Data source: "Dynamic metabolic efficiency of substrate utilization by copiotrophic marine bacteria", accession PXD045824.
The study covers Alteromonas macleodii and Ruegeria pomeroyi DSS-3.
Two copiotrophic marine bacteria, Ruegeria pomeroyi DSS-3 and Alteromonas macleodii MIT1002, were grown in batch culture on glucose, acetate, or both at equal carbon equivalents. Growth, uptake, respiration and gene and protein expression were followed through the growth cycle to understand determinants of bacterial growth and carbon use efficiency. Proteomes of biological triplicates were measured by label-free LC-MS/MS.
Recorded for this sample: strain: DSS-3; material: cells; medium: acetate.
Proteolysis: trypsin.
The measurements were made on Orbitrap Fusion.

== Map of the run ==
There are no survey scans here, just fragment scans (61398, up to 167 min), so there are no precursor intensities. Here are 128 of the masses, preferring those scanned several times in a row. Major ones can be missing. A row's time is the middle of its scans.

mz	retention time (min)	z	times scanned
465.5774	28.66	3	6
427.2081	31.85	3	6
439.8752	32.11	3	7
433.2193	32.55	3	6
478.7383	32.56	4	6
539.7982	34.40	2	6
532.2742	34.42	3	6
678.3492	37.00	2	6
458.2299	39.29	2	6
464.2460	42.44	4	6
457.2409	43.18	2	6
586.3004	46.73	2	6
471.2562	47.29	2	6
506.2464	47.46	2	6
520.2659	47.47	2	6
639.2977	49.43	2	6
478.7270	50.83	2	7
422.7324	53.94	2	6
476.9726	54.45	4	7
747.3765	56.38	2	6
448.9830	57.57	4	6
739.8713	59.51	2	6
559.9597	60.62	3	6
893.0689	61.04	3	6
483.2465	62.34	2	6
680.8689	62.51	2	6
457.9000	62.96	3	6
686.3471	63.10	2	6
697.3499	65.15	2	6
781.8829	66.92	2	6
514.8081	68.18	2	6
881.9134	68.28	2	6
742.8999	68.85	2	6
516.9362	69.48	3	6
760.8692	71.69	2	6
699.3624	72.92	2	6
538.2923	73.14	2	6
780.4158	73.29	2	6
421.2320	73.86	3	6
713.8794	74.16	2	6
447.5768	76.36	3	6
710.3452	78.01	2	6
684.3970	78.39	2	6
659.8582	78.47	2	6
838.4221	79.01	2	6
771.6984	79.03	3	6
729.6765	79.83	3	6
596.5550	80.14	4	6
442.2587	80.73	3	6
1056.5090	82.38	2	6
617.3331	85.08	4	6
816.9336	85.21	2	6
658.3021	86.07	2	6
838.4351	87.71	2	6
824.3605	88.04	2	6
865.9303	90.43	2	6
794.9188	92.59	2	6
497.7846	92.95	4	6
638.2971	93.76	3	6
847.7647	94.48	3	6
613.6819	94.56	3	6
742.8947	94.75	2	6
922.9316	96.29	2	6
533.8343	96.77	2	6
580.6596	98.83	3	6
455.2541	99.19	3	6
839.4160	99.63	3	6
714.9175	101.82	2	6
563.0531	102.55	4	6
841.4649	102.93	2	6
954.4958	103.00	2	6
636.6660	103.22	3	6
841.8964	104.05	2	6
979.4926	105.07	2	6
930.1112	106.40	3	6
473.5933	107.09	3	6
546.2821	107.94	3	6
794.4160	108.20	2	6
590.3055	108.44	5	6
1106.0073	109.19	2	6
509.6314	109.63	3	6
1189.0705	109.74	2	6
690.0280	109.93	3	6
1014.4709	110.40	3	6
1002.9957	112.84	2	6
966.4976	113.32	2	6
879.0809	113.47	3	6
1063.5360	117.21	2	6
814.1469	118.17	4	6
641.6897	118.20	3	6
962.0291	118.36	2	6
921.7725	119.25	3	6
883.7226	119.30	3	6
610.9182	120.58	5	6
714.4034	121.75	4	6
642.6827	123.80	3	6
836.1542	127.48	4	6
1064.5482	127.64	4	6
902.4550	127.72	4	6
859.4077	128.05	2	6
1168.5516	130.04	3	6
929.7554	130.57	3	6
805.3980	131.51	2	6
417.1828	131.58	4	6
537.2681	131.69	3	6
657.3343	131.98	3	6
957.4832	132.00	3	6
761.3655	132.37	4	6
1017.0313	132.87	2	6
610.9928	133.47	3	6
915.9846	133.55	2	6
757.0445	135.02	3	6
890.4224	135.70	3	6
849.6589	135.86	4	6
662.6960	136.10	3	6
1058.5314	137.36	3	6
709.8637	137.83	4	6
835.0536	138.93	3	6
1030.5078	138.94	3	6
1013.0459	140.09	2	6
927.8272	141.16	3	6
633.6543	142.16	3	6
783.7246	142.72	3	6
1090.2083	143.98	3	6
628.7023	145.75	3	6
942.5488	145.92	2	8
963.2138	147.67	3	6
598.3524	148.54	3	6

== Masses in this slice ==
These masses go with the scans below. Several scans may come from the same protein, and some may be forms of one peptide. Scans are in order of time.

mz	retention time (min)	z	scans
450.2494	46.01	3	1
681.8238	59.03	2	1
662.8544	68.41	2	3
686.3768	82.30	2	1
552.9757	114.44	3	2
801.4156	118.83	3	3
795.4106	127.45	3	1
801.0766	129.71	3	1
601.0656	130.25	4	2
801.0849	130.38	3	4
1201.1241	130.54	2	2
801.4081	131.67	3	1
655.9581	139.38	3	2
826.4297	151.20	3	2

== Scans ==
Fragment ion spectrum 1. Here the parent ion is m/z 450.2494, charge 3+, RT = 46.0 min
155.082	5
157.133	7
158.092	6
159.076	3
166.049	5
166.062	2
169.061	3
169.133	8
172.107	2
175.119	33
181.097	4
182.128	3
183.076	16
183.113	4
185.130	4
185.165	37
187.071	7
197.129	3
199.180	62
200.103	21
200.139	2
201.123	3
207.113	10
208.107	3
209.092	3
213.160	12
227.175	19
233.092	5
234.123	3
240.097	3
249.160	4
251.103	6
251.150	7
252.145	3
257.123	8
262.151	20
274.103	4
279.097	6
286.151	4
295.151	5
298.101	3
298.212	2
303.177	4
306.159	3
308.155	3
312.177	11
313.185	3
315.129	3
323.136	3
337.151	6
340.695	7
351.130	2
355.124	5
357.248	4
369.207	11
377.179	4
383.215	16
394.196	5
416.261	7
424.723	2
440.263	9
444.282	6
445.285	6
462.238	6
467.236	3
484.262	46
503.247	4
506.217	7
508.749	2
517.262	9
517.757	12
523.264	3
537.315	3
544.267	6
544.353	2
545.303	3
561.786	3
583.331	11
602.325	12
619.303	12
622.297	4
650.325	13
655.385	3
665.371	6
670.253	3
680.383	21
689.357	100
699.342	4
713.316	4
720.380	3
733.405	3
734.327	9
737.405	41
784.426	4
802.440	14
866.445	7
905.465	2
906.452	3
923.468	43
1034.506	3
Ion assignments:
- y1 +R, 175.12
- y2 +H, 312.18
- y3 +A, 383.22
- y4 +T, 484.26
- y5 +V, 583.33
- y6 +P, 680.38
- y6++, 340.70
- y7 +G, 737.41
- y7++, 369.21
- y8 +E, 866.45
- y9 +G, 923.47
- y9++, 462.24
- y11++ +AQ, 561.79
- b2 +II, 227.18
- b3 +A, 298.21
- y1-NH3, 158.09
- y2-NH3, 295.15
- y4-NH3, 467.24
- y4-NH3++, 234.12
- y7-NH3, 720.38
- y8-H2O++, 424.72
- y9-H2O, 905.47
- y10-NH3, 1034.51
- y10-H2O++, 517.26
- y10-NH3++, 517.76
- a2, 199.18
- internal GP, 155.08
- internal IA-CO, 157.13
- internal GE-CO, 159.08
- internal GE-H2O, 169.06
- internal PV-CO, 169.13
- internal AQ-CO, 172.11
- internal VT-H2O, 183.11
- internal IA, 185.13
- internal GE, 187.07
- internal PV, 197.13
- internal AQ, 200.10
- internal VT, 201.12
- internal AQG, 257.12
- internal IAQ, 313.19
- internal QGE, 315.13
Peptide call: IIAQGEGPVTAHR
Confidence in the match: 99%
From: NLP/P60 family protein (SPO3718, Q5LM46)

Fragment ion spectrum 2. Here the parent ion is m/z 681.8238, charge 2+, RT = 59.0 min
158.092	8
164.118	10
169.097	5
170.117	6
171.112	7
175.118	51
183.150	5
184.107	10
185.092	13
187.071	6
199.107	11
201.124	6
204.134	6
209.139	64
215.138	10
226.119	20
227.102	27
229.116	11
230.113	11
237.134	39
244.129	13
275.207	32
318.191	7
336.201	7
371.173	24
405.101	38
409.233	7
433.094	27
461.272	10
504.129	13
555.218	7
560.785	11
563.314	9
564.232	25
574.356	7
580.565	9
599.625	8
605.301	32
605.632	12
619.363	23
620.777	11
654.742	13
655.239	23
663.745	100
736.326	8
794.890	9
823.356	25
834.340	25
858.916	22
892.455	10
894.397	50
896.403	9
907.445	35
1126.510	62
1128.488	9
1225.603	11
Ion assignments:
- y1 +R, 175.12
- y8, 896.40
- y10 +VM, 1126.51
- b2 +HV, 237.13
- b3 +V, 336.20
- y1-NH3, 158.09
- b3-H2O, 318.19
- a2, 209.14
Peptide call: HVVMGC(cam)NGYLGR
Confidence in the match: 90%
From: Oxidoreductase, FAD-binding protein (SPOA0209, Q5LL20)

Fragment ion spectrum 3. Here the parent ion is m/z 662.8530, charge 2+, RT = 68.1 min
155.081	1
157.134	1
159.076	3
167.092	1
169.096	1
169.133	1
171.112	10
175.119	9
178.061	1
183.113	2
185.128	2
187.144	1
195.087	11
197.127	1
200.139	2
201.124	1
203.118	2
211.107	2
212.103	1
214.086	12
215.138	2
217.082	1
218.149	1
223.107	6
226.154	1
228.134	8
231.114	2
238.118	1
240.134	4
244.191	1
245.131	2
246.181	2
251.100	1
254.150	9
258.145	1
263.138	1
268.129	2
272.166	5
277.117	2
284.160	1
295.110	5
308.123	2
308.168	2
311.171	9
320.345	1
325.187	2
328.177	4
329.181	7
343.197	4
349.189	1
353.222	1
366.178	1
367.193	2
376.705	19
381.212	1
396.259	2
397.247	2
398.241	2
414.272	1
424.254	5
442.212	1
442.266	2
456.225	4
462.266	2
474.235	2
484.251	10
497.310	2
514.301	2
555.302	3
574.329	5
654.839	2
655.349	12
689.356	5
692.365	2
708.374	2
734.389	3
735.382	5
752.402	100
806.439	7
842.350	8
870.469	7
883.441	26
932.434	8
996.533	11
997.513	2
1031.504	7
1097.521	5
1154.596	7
Ion assignments:
- y1 +R, 175.12
- y6, 655.35
- y6++, 328.18
- y7 +P, 752.40
- y7++, 376.71
- y8 +M, 883.44
- y9 +L, 996.53
- y11 +GT, 1154.60
- b2 +AV, 171.11
- b3 +G, 228.13
- b4 +T, 329.18
- b5 +L, 442.27
- y4-NH3, 484.25
- y7-H2O, 734.39
- y7-NH3, 735.38
- b4-H2O, 311.17
- b5-H2O, 424.25
- a3, 200.14
- a5, 414.27
- internal PG, 155.08
- internal GT, 159.08
- internal TL-CO, 187.14
- internal TL-H2O, 197.13
- internal TL, 215.14
- internal VGT-H2O, 240.13
- internal LM, 245.13
- internal VGT, 258.15
Peptide call: AVGTLMPPGTQPR
Confidence in the match: 99%
From: NLP/P60 family protein (SPO3718, Q5LM46)

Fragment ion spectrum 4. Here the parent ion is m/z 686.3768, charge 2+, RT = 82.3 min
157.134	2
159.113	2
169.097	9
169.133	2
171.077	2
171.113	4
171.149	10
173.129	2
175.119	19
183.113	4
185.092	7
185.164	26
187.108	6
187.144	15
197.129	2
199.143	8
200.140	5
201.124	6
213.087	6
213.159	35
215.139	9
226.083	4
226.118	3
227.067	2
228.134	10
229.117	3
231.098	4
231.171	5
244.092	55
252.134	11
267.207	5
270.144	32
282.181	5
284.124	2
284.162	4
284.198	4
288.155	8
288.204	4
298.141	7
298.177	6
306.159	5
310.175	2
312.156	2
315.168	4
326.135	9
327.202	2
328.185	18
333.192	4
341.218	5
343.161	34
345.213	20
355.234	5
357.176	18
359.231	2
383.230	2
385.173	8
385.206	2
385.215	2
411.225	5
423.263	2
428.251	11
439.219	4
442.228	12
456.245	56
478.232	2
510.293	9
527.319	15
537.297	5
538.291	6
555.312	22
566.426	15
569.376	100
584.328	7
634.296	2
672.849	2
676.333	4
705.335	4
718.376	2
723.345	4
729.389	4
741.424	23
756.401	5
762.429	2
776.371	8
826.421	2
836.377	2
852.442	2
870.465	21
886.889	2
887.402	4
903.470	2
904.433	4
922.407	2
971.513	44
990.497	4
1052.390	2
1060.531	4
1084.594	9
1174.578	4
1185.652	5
Ion assignments:
- y1 +R, 175.12
- y2 +L, 288.20
- y5 +PAL, 569.38
- y7 +GD, 741.42
- y8 +E, 870.47
- y9 +T, 971.51
- y10 +L, 1084.59
- y11 +T, 1185.65
- b2 +VS, 187.11
- b3 +T, 288.16
- y11-H2O++, 584.33
- b2-H2O, 169.10
- b3-H2O, 270.14
- b4-H2O, 383.23
- a2, 159.11
- internal PAL, 282.18
- internal DPA, 284.12
Peptide call: VSTLTEGDPALLR
Confidence in the match: 99%
From: Oxidoreductase, FAD-binding protein (SPOA0209, Q5LL20)

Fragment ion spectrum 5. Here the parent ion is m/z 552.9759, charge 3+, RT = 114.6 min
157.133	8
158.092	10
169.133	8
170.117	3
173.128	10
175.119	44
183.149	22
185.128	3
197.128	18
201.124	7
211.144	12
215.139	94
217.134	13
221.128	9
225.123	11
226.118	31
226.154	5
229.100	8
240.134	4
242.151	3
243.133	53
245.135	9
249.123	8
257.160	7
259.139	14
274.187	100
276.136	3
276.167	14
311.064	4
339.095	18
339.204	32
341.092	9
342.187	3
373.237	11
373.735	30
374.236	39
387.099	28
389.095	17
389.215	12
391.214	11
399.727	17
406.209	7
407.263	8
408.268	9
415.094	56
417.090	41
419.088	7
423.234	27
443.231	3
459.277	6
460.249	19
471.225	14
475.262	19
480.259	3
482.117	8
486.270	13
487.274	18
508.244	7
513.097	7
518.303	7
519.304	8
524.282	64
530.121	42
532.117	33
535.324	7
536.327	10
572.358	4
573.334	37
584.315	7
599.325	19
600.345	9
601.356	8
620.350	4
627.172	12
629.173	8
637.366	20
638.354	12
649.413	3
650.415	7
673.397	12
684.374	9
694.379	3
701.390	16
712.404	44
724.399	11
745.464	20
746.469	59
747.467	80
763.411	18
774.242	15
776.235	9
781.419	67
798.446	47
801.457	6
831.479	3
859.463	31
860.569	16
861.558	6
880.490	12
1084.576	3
Ion assignments:
- y1 +R, 175.12
- y2 +V, 274.19
- y3 +D, 389.22
- y4 +A, 460.25
- y5 +L, 573.33
- y6 +Q, 701.39
- y7 +P, 798.45
- y7++, 399.73
- b2 +KP, 226.15
- b5 +MLE, 599.33
- b6 +I, 712.40
- b7 +F, 859.46
- b9 +PQ, 1084.58
- y1-NH3, 158.09
- y2-NH3, 257.16
- y4-NH3, 443.23
- y6-NH3, 684.37
- y7-NH3, 781.42
- y7-NH3++, 391.21
- a7, 831.48
- internal PQL, 339.20
- internal PMLE, 471.23
- internal IFPQ, 486.27
Peptide call: KPMLEIFPQLADVR
Confidence in the match: 99%
From: Oxidoreductase, FAD-binding protein (SPOA0209, Q5LL20)

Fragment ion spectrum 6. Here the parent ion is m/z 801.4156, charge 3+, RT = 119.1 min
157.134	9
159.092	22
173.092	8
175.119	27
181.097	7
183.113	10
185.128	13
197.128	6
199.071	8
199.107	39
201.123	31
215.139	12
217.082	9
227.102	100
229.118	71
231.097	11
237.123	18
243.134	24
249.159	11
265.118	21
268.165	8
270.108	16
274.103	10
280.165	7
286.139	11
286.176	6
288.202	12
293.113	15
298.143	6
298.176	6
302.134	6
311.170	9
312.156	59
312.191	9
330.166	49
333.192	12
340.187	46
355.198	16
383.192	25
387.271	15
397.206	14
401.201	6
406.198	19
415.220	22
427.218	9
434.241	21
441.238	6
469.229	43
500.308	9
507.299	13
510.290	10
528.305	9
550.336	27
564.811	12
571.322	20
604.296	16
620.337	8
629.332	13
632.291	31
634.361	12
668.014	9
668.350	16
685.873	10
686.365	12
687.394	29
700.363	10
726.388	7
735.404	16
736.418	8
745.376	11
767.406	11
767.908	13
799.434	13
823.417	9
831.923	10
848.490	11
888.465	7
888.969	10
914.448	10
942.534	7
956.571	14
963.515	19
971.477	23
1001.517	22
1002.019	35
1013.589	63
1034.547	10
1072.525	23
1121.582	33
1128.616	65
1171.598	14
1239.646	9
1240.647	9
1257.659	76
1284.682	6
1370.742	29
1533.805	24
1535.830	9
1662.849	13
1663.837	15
Ion assignments:
- y1 +R, 175.12
- y2 +L, 288.20
- y3 +V, 387.27
- y4 +Y, 550.34
- y5 +H, 687.39
- y8 +GVL, 956.57
- y9 +G, 1013.59
- y9++, 507.30
- y10 +N(deam), 1128.62
- y10++, 564.81
- y11 +E, 1257.66
- y11++, 629.33
- y12 +I, 1370.74
- y12++, 685.87
- y13 +Y, 1533.81
- y13++, 767.41
- y14 +E, 1662.85
- y14++, 831.92
- y15++ +I, 888.47
- y17++ +PE, 1001.52
- b2 +ID, 229.12
- b3 +T, 330.17
- b4 +A, 401.20
- y11-H2O, 1239.65
- y14-NH3++, 823.42
- b3-H2O, 312.16
- b4-H2O, 383.19
- a2, 201.12
- internal TA, 173.09
- internal DT-H2O, 199.07
- internal PE-CO, 199.11
- internal EI-CO, 215.14
- internal DT, 217.08
- internal PE, 227.10
- internal EI, 243.13
- internal EY-CO, 265.12
- internal EY, 293.11
- internal PEI, 340.19
- internal IEY, 406.20
- internal PEIE, 469.23
- internal PEIEY, 632.29
- internal PEIEYI, 745.38
- y13++ iso1, 767.91
- y15++ iso1, 888.97
- y17++ iso1, 1002.02
- y11-H2O iso1, 1240.65
Peptide call: IDTAPEIEYIEN(deam)GGVLHYVLR
Confidence in the match: 99%
From: Aconitate hydratase (acnA, Q5LR20)

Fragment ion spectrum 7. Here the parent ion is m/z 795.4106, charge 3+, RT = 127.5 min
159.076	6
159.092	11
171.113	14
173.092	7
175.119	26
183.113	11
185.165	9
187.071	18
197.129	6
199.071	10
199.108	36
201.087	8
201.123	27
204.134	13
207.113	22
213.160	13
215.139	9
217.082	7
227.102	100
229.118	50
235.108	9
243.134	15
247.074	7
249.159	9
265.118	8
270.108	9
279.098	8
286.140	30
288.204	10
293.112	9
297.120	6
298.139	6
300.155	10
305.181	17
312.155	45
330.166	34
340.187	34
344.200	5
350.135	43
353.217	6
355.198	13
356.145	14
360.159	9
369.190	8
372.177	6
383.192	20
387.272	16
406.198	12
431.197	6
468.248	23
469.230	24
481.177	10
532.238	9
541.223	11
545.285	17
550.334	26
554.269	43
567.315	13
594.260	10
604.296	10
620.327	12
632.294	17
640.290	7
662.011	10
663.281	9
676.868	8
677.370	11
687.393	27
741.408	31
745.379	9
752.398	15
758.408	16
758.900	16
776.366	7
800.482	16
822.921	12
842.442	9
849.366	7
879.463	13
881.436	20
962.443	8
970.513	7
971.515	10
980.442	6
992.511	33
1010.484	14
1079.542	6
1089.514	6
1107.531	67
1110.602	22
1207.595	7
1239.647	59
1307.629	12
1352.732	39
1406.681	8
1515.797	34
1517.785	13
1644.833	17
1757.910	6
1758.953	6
Compared with scan 6, the neutral mass is about 18.01 Da lighter. Shared peaks include that scan's b2, b3, y1, y2, y3, y4 and y5. Moved by the same mass, divided by the ion's charge: scan 6's y10 to 1110.60, y11 to 1239.65, y11++ to 620.33, y12 to 1352.73, y12++ to 676.87.
Ion assignments:
- y1 +R, 175.12
- y2 +L, 288.20
- y3 +V, 387.27
- y4 +Y, 550.33
- y5 +H, 687.39
- y5++, 344.20
- y6 +L, 800.48
- y10, 1110.60
- y11 +E, 1239.65
- y11++, 620.33
- y12 +I, 1352.73
- y12++, 676.87
- y13 +Y, 1515.80
- y14 +E, 1644.83
- y14++, 822.92
- y15 +I, 1757.91
- y15++, 879.46
- y17++ +PE, 992.51
- b2 +ID, 229.12
- b3 +T, 330.17
- b3-H2O, 312.16
- b4-H2O, 383.19
- a2, 201.12
- internal APE, 298.14
- internal PEI, 340.19
- internal EIE, 372.18
- internal IEY, 406.20
- internal PEIE, 469.23
- internal PEIEY, 632.29
- internal PEIEYI, 745.38
- y12++ iso1, 677.37
Peptide call: IDTAPEIEYIEN(-nh3)GGVLHYVLR
Confidence in the match: 70%
From: Aconitate hydratase (acnA, Q5LR20), if the peptide is right

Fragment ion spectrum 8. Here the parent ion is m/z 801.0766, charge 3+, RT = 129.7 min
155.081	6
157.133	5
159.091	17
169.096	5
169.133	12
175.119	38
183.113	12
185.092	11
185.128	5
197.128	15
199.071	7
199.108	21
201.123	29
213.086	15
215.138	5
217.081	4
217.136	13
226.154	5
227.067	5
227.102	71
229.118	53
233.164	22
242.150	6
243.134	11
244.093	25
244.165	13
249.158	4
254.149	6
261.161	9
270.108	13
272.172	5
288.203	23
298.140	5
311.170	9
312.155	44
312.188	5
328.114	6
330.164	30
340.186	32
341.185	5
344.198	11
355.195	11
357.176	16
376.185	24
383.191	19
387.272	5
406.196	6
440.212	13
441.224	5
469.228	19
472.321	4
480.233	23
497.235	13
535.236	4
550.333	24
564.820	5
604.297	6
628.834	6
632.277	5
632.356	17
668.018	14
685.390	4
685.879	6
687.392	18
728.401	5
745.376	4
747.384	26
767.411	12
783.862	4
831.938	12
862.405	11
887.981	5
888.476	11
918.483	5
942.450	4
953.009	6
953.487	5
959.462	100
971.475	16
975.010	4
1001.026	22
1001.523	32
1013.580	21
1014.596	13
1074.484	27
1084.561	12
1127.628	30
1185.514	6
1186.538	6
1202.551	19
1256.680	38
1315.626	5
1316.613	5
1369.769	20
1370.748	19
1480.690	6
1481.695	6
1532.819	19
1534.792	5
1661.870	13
Against scan 6, this peptide measures about 1.02 Da lighter. Recurring here: scan 6's b2, b3, y1, y2, y3, y4, y5 and y9. Moved by the same mass, divided by the ion's charge: that scan's y11++ to 628.83, y13 to 1532.82, y17++ to 1001.03.
Ion assignments:
- y1 +R, 175.12
- y2 +L, 288.20
- y3 +V, 387.27
- y4 +Y, 550.33
- y5 +H, 687.39
- y5++, 344.20
- y9, 1013.58
- y10 +N, 1127.63
- y11 +E, 1256.68
- y11++, 628.83
- y12 +I, 1369.77
- y12++, 685.39
- y13 +Y, 1532.82
- y14 +E, 1661.87
- y15++ +I, 887.98
- y17++ +PE, 1001.03
- b2 +ID, 229.12
- b3 +T, 330.16
- b3-H2O, 312.16
- b4-H2O, 383.19
- a2, 201.12
- internal APE, 298.14
- internal PEI, 340.19
- internal IEN, 357.18
- internal IEY, 406.20
- internal PEIE, 469.23
- internal EIEY, 535.24
- internal PEIEYI, 745.38
- y15++ iso1, 888.48
- y17++ iso1, 1001.52
Peptide call: IDTAPEIEYIENGGVLHYVLR
Confidence in the match: 90%
From: Aconitate hydratase (acnA, Q5LR20)

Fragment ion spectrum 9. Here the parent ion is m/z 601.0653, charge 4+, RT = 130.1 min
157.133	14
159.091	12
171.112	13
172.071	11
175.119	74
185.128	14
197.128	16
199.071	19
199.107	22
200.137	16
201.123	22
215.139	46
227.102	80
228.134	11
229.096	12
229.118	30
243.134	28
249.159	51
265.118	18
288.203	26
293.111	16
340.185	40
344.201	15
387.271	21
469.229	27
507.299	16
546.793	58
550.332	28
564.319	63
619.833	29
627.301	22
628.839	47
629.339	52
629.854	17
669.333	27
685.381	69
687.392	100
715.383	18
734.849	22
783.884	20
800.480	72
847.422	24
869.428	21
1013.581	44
Same neutral mass as scan 8, at another charge and at about the same time. The peaks in common include scan 8's y2, y3, y4, y5, y5++, y9, y11++ and y12++.
Ion assignments:
- y1 +R, 175.12
- y2 +L, 288.20
- y3 +V, 387.27
- y4 +Y, 550.33
- y5 +H, 687.39
- y5++, 344.20
- y6 +L, 800.48
- y9 +GGV, 1013.58
- y9++, 507.30
- y10++ +N, 564.32
- y11++ +E, 628.84
- y12++ +I, 685.38
- b2 +ID, 229.12
- b6, 627.30
- b8 +IE, 869.43
- y11-H2O++, 619.83
- a2, 201.12
- internal NG, 172.07
- internal PE-CO, 199.11
- internal EI-CO, 215.14
- internal PE, 227.10
- internal EI, 243.13
- internal EY-CO, 265.12
- internal EY, 293.11
- internal PEI, 340.19
- internal PEIE, 469.23
- y11++ iso1, 629.34
Peptide call: IDTAPEIEYIENGGVLHYVLR
Confidence in the match: 99%
From: Aconitate hydratase (acnA, Q5LR20)

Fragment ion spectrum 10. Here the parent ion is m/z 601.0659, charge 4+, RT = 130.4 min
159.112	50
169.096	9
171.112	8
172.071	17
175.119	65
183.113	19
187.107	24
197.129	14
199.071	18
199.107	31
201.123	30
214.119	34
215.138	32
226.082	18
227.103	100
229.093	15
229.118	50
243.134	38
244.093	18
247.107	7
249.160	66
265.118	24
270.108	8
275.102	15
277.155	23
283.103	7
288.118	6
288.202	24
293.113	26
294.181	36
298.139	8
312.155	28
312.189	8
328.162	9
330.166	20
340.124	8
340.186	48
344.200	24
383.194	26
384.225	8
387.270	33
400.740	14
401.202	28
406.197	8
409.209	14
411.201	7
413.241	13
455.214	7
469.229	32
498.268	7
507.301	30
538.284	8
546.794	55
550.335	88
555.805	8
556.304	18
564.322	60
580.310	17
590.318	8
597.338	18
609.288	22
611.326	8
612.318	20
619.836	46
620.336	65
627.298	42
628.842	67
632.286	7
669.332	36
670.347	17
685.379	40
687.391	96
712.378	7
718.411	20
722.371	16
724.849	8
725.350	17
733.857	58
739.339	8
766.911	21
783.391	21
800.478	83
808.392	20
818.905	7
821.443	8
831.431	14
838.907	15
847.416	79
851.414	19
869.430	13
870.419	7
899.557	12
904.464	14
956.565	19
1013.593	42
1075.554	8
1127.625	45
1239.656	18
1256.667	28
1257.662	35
Same precursor as scan 9 and at about the same time. The peaks in common include scan 9's y5, y5++, y6, y9, y9++, y10++, y11++ and y12++.
Ion assignments:
- y1 +R, 175.12
- y2 +L, 288.20
- y3 +V, 387.27
- y4 +Y, 550.34
- y5 +H, 687.39
- y5++, 344.20
- y6 +L, 800.48
- y6++, 400.74
- y7 +V, 899.56
- y8 +G, 956.57
- y9 +G, 1013.59
- y9++, 507.30
- y10 +N, 1127.63
- y10++, 564.32
- y11 +E, 1256.67
- y11++, 628.84
- y12++ +I, 685.38
- y13++ +Y, 766.91
- y14++ +E, 831.43
- b2 +ID, 229.12
- b3 +T, 330.17
- b4 +A, 401.20
- b6 +PE, 627.30
- b8 +IE, 869.43
- y10-NH3++, 555.81
- y11-NH3, 1239.66
- y11-H2O++, 619.84
- y11-NH3++, 620.34
- b3-H2O, 312.16
- b4-H2O, 383.19
- b6-H2O, 609.29
- b7-H2O, 722.37
- b8-H2O, 851.41
- a2, 201.12
- internal AP, 169.10
- internal NG, 172.07
- internal PE-CO, 199.11
- internal GGV, 214.12
- internal EI-CO, 215.14
- internal EN-H2O, 226.08
- internal PE, 227.10
- internal NGG, 229.09
- internal EI, 243.13
- internal EN, 244.09
- internal YI-CO, 249.16
- internal EY-CO, 265.12
- internal DTA-H2O, 270.11
- internal EY-H2O, 275.10
- internal YI, 277.16
- internal DTA, 288.12
- internal EY, 293.11
- internal APE, 298.14
- internal NGGV, 328.16
- internal PEI, 340.19
- internal IEY, 406.20
- internal PEIE, 469.23
- y11 iso1, 1257.66
Peptide call: IDTAPEIEYIENGGVLHYVLR
Confidence in the match: 99%
From: Aconitate hydratase (acnA, Q5LR20)

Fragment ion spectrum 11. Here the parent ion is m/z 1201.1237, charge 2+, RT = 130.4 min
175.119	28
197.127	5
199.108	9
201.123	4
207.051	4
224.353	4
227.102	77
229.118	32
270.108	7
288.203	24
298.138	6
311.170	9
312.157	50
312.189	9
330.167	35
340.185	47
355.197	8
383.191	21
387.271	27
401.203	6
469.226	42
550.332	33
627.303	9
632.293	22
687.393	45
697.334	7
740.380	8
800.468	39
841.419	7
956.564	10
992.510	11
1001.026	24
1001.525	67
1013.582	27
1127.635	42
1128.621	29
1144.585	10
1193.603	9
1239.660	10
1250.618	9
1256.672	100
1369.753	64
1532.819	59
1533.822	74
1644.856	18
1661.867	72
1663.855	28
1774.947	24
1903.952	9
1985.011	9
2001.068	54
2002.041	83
Same neutral mass as scan 9, in a different charge state and at about the same time. Shared peaks include that scan's b6, y1, y2, y3, y4, y5, y6 and y9.
Ion assignments:
- y1 +R, 175.12
- y2 +L, 288.20
- y3 +V, 387.27
- y4 +Y, 550.33
- y5 +H, 687.39
- y6 +L, 800.47
- y8 +GV, 956.56
- y9 +G, 1013.58
- y10 +N, 1127.64
- y11 +E, 1256.67
- y12 +I, 1369.75
- y13 +Y, 1532.82
- y14 +E, 1661.87
- y15 +I, 1774.95
- y17 +PE, 2001.07
- y17++, 1001.03
- y20++ +DTA, 1144.59
- b2 +ID, 229.12
- b3 +T, 330.17
- b4 +A, 401.20
- b6 +PE, 627.30
- b7 +I, 740.38
- y11-NH3, 1239.66
- y14-NH3, 1644.86
- y17-NH3++, 992.51
- b3-H2O, 312.16
- b4-H2O, 383.19
- a2, 201.12
- internal PE-CO, 199.11
- internal PE, 227.10
- internal APE, 298.14
- internal PEI, 340.19
- internal PEIE, 469.23
- internal PEIEY, 632.29
- y13 iso1, 1533.82
Peptide call: IDTAPEIEYIENGGVLHYVLR
Confidence in the match: 99%
From: Aconitate hydratase (acnA, Q5LR20)

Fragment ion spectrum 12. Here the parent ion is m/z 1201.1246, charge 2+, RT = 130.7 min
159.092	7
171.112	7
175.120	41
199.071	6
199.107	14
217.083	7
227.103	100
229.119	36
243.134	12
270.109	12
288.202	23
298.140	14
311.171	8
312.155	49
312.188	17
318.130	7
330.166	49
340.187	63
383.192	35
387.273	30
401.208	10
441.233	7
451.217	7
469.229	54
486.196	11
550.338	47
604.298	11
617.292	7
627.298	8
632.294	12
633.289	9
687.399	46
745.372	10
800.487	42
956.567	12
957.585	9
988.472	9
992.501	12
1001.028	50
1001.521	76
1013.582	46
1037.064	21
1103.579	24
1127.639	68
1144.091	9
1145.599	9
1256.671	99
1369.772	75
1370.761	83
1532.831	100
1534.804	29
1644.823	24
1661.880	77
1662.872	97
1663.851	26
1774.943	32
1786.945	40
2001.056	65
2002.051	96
Same neutral mass as scan 10, at another charge and at about the same time. Recurring here: scan 10's y3, y4, y5, y6, y8, y9, y10 and y11.
Ion assignments:
- y1 +R, 175.12
- y2 +L, 288.20
- y3 +V, 387.27
- y4 +Y, 550.34
- y5 +H, 687.40
- y6 +L, 800.49
- y8 +GV, 956.57
- y9 +G, 1013.58
- y10 +N, 1127.64
- y11 +E, 1256.67
- y12 +I, 1369.77
- y13 +Y, 1532.83
- y14 +E, 1661.88
- y15 +I, 1774.94
- y17 +PE, 2001.06
- y17++, 1001.03
- b2 +ID, 229.12
- b3 +T, 330.17
- b4 +A, 401.21
- b6 +PE, 627.30
- y14-NH3, 1644.82
- y17-NH3++, 992.50
- b3-H2O, 312.16
- b4-H2O, 383.19
- internal DT-H2O, 199.07
- internal PE-CO, 199.11
- internal DT, 217.08
- internal PE, 227.10
- internal EI, 243.13
- internal APE, 298.14
- internal PEI, 340.19
- internal PEIE, 469.23
- internal PEIEY, 632.29
- y17++ iso1, 1001.52
- y14 iso1, 1662.87
- y17 iso1, 2002.05
Peptide call: IDTAPEIEYIENGGVLHYVLR
Confidence in the match: 99%
From: Aconitate hydratase (acnA, Q5LR20)

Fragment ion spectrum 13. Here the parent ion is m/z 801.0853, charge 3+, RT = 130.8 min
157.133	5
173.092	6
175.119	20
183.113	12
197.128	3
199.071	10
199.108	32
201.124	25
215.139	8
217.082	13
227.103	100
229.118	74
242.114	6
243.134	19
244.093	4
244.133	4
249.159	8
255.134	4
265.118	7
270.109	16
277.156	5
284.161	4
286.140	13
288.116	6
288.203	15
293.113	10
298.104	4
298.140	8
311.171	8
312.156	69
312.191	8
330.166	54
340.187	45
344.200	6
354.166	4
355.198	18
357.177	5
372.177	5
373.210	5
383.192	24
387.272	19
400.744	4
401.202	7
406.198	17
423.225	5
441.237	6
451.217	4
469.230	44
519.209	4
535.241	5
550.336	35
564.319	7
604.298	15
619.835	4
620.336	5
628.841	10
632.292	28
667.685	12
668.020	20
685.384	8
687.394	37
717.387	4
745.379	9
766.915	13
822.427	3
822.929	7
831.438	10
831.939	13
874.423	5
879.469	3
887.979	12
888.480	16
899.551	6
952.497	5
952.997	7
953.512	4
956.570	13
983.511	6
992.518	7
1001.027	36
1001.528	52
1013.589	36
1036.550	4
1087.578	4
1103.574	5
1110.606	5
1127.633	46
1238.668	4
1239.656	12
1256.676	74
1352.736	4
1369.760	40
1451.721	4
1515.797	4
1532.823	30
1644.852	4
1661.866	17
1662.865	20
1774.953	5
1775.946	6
The same neutral mass as scan 10, in a different charge state and at about the same time. Shared peaks include scan 10's y9, y10, y10++, y11, y11++, y12++, y13++ and y14++.
Ion assignments:
- y1 +R, 175.12
- y2 +L, 288.20
- y3 +V, 387.27
- y4 +Y, 550.34
- y5 +H, 687.39
- y5++, 344.20
- y6++ +L, 400.74
- y7 +V, 899.55
- y8 +G, 956.57
- y9 +G, 1013.59
- y10 +N, 1127.63
- y10++, 564.32
- y11 +E, 1256.68
- y11++, 628.84
- y12 +I, 1369.76
- y12++, 685.38
- y13 +Y, 1532.82
- y13++, 766.92
- y14 +E, 1661.87
- y14++, 831.44
- y15 +I, 1774.95
- y15++, 887.98
- y16++ +E, 952.50
- y17++ +P, 1001.03
- y18++ +A, 1036.55
- b2 +ID, 229.12
- b3 +T, 330.17
- b4 +A, 401.20
- y10-NH3, 1110.61
- y11-H2O, 1238.67
- y11-NH3, 1239.66
- y11-H2O++, 619.84
- y12-NH3, 1352.74
- y13-NH3, 1515.80
- y14-NH3, 1644.85
- y14-H2O++, 822.43
- y14-NH3++, 822.93
- y15-NH3++, 879.47
- y17-NH3++, 992.52
- b3-H2O, 312.16
- b4-H2O, 383.19
- a2, 201.12
- a4, 373.21
- internal TA, 173.09
- internal DT-H2O, 199.07
- internal PE-CO, 199.11
- internal EI-CO, 215.14
- internal DT, 217.08
- internal PE, 227.10
- internal EI, 243.13
- internal EN, 244.09
- internal YI-CO, 249.16
- internal EY-CO, 265.12
- internal YI, 277.16
- internal EY, 293.11
- internal APE, 298.14
- internal PEI, 340.19
- internal EIE-H2O, 354.17
- internal IEN, 357.18
- internal EIE, 372.18
- internal IEY, 406.20
- internal PEIE, 469.23
- internal EIEY, 535.24
- internal PEIEY, 632.29
- internal PEIEYI, 745.38
- y11-H2O++ iso1, 620.34
- y14++ iso1, 831.94
- y15++ iso1, 888.48
- y16++ iso1, 953.00
- y17++ iso1, 1001.53
- y14 iso1, 1662.87
- y15 iso1, 1775.95
Peptide call: IDTAPEIEYIENGGVLHYVLR
Confidence in the match: 99%
From: Aconitate hydratase (acnA, Q5LR20)

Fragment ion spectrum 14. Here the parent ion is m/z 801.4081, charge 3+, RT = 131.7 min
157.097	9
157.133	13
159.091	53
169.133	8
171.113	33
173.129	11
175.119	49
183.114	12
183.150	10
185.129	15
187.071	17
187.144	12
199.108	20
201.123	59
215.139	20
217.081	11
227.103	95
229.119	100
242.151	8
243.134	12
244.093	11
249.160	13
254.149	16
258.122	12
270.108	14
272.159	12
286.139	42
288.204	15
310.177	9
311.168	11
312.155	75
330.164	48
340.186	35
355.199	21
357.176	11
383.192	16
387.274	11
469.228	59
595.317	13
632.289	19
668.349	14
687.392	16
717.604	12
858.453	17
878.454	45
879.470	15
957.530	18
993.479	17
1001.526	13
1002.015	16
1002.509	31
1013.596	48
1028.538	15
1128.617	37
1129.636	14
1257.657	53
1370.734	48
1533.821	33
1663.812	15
Same precursor as scan 6, but 13 min later. Shared peaks include scan 6's y3, y5, y9, y10, y11, y12, y13 and y17++.
Ion assignments:
- y1 +R, 175.12
- y2 +L, 288.20
- y3 +V, 387.27
- y5 +HY, 687.39
- y9, 1013.60
- y10 +N(deam), 1128.62
- y11 +E, 1257.66
- y12 +I, 1370.73
- y13 +Y, 1533.82
- y17++, 1001.53
- b2 +ID, 229.12
- b3 +T, 330.16
- y15-H2O++, 879.47
- y18-NH3++, 1028.54
- b3-H2O, 312.16
- b4-H2O, 383.19
- a2, 201.12
- internal GV, 157.10
- internal PE-CO, 199.11
- internal EI-CO, 215.14
- internal DT, 217.08
- internal PE, 227.10
- internal EI, 243.13
- internal PEI, 340.19
- internal PEIE, 469.23
Peptide call: IDTAPEIEYIEN(deam)GGVLHYVLR
Confidence in the match: 99%
From: Aconitate hydratase (acnA, Q5LR20)

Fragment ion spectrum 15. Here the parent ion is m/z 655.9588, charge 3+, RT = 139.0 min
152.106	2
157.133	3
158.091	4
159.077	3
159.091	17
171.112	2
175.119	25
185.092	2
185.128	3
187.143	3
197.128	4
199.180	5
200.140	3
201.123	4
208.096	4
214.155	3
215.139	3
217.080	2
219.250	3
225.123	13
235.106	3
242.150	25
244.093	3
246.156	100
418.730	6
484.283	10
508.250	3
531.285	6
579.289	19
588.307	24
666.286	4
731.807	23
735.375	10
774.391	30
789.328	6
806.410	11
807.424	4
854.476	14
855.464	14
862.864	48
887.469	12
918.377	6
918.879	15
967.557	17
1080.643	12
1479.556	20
Ion assignments: -
Peptide call: no confident match

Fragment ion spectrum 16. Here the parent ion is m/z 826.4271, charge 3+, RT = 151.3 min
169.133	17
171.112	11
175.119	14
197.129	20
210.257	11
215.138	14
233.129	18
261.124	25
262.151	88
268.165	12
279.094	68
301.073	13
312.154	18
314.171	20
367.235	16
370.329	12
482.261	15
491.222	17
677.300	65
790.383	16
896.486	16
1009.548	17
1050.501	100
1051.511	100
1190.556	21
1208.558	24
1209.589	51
Ion assignments:
- y1 +R, 175.12
- y2 +S, 262.15
- y5 +GGD, 491.22
- y6 +W, 677.30
- y7 +L, 790.38
- y9 +PY, 1050.50
- y11 +GT, 1208.56
- b2 +LT, 215.14
- b9, 896.49
- b10 +L, 1009.55
- y11-H2O, 1190.56
- b2-H2O, 197.13
- b3-H2O, 312.15
- internal VA, 171.11
- internal PY-CO, 233.13
- internal PY, 261.12
- internal PVA, 268.17
- internal AEL, 314.17
- internal PVAV, 367.24
- y9 iso1, 1051.51
Peptide call: LTDPVAVAELFLGTPYLWGGDSR
Confidence in the match: 90%
From: NLP/P60 family protein (SPO3718, Q5LM46)

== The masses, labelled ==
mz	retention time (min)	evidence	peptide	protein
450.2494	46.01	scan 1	IIAQGEGPVTAHR	NLP/P60 family protein (Q5LM46)
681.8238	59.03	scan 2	HVVMGC(cam)NGYLGR	Oxidoreductase, FAD-binding protein (Q5LL20)
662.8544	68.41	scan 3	AVGTLMPPGTQPR	NLP/P60 family protein (Q5LM46)
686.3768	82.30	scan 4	VSTLTEGDPALLR	Oxidoreductase, FAD-binding protein (Q5LL20)
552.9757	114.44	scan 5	KPMLEIFPQLADVR	Oxidoreductase, FAD-binding protein (Q5LL20)
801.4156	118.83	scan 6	IDTAPEIEYIEN(deam)GGVLHYVLR	acnA
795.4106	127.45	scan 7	IDTAPEIEYIEN(-nh3)GGVLHYVLR (uncertain)	acnA, if the peptide is right
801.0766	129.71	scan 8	IDTAPEIEYIENGGVLHYVLR	acnA
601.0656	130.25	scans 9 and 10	IDTAPEIEYIENGGVLHYVLR	acnA
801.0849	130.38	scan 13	IDTAPEIEYIENGGVLHYVLR	acnA
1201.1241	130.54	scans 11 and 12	IDTAPEIEYIENGGVLHYVLR	acnA
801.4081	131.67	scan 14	IDTAPEIEYIEN(deam)GGVLHYVLR	acnA
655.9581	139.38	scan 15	not assigned	-
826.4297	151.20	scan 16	LTDPVAVAELFLGTPYLWGGDSR	NLP/P60 family protein (Q5LM46)

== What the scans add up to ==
- Scans 1, 3 and 16: 3 peptides of NLP/P60 family protein (SPO3718, Q5LM46). These scans cover residues 125-147, 177-189 and 231-243 of its 249 residues.
- Scans 2, 4 and 5: 3 peptides of Oxidoreductase, FAD-binding protein (SPOA0209, Q5LL20). These scans cover residues 217-229, 239-250 and 327-340 of its 433 residues.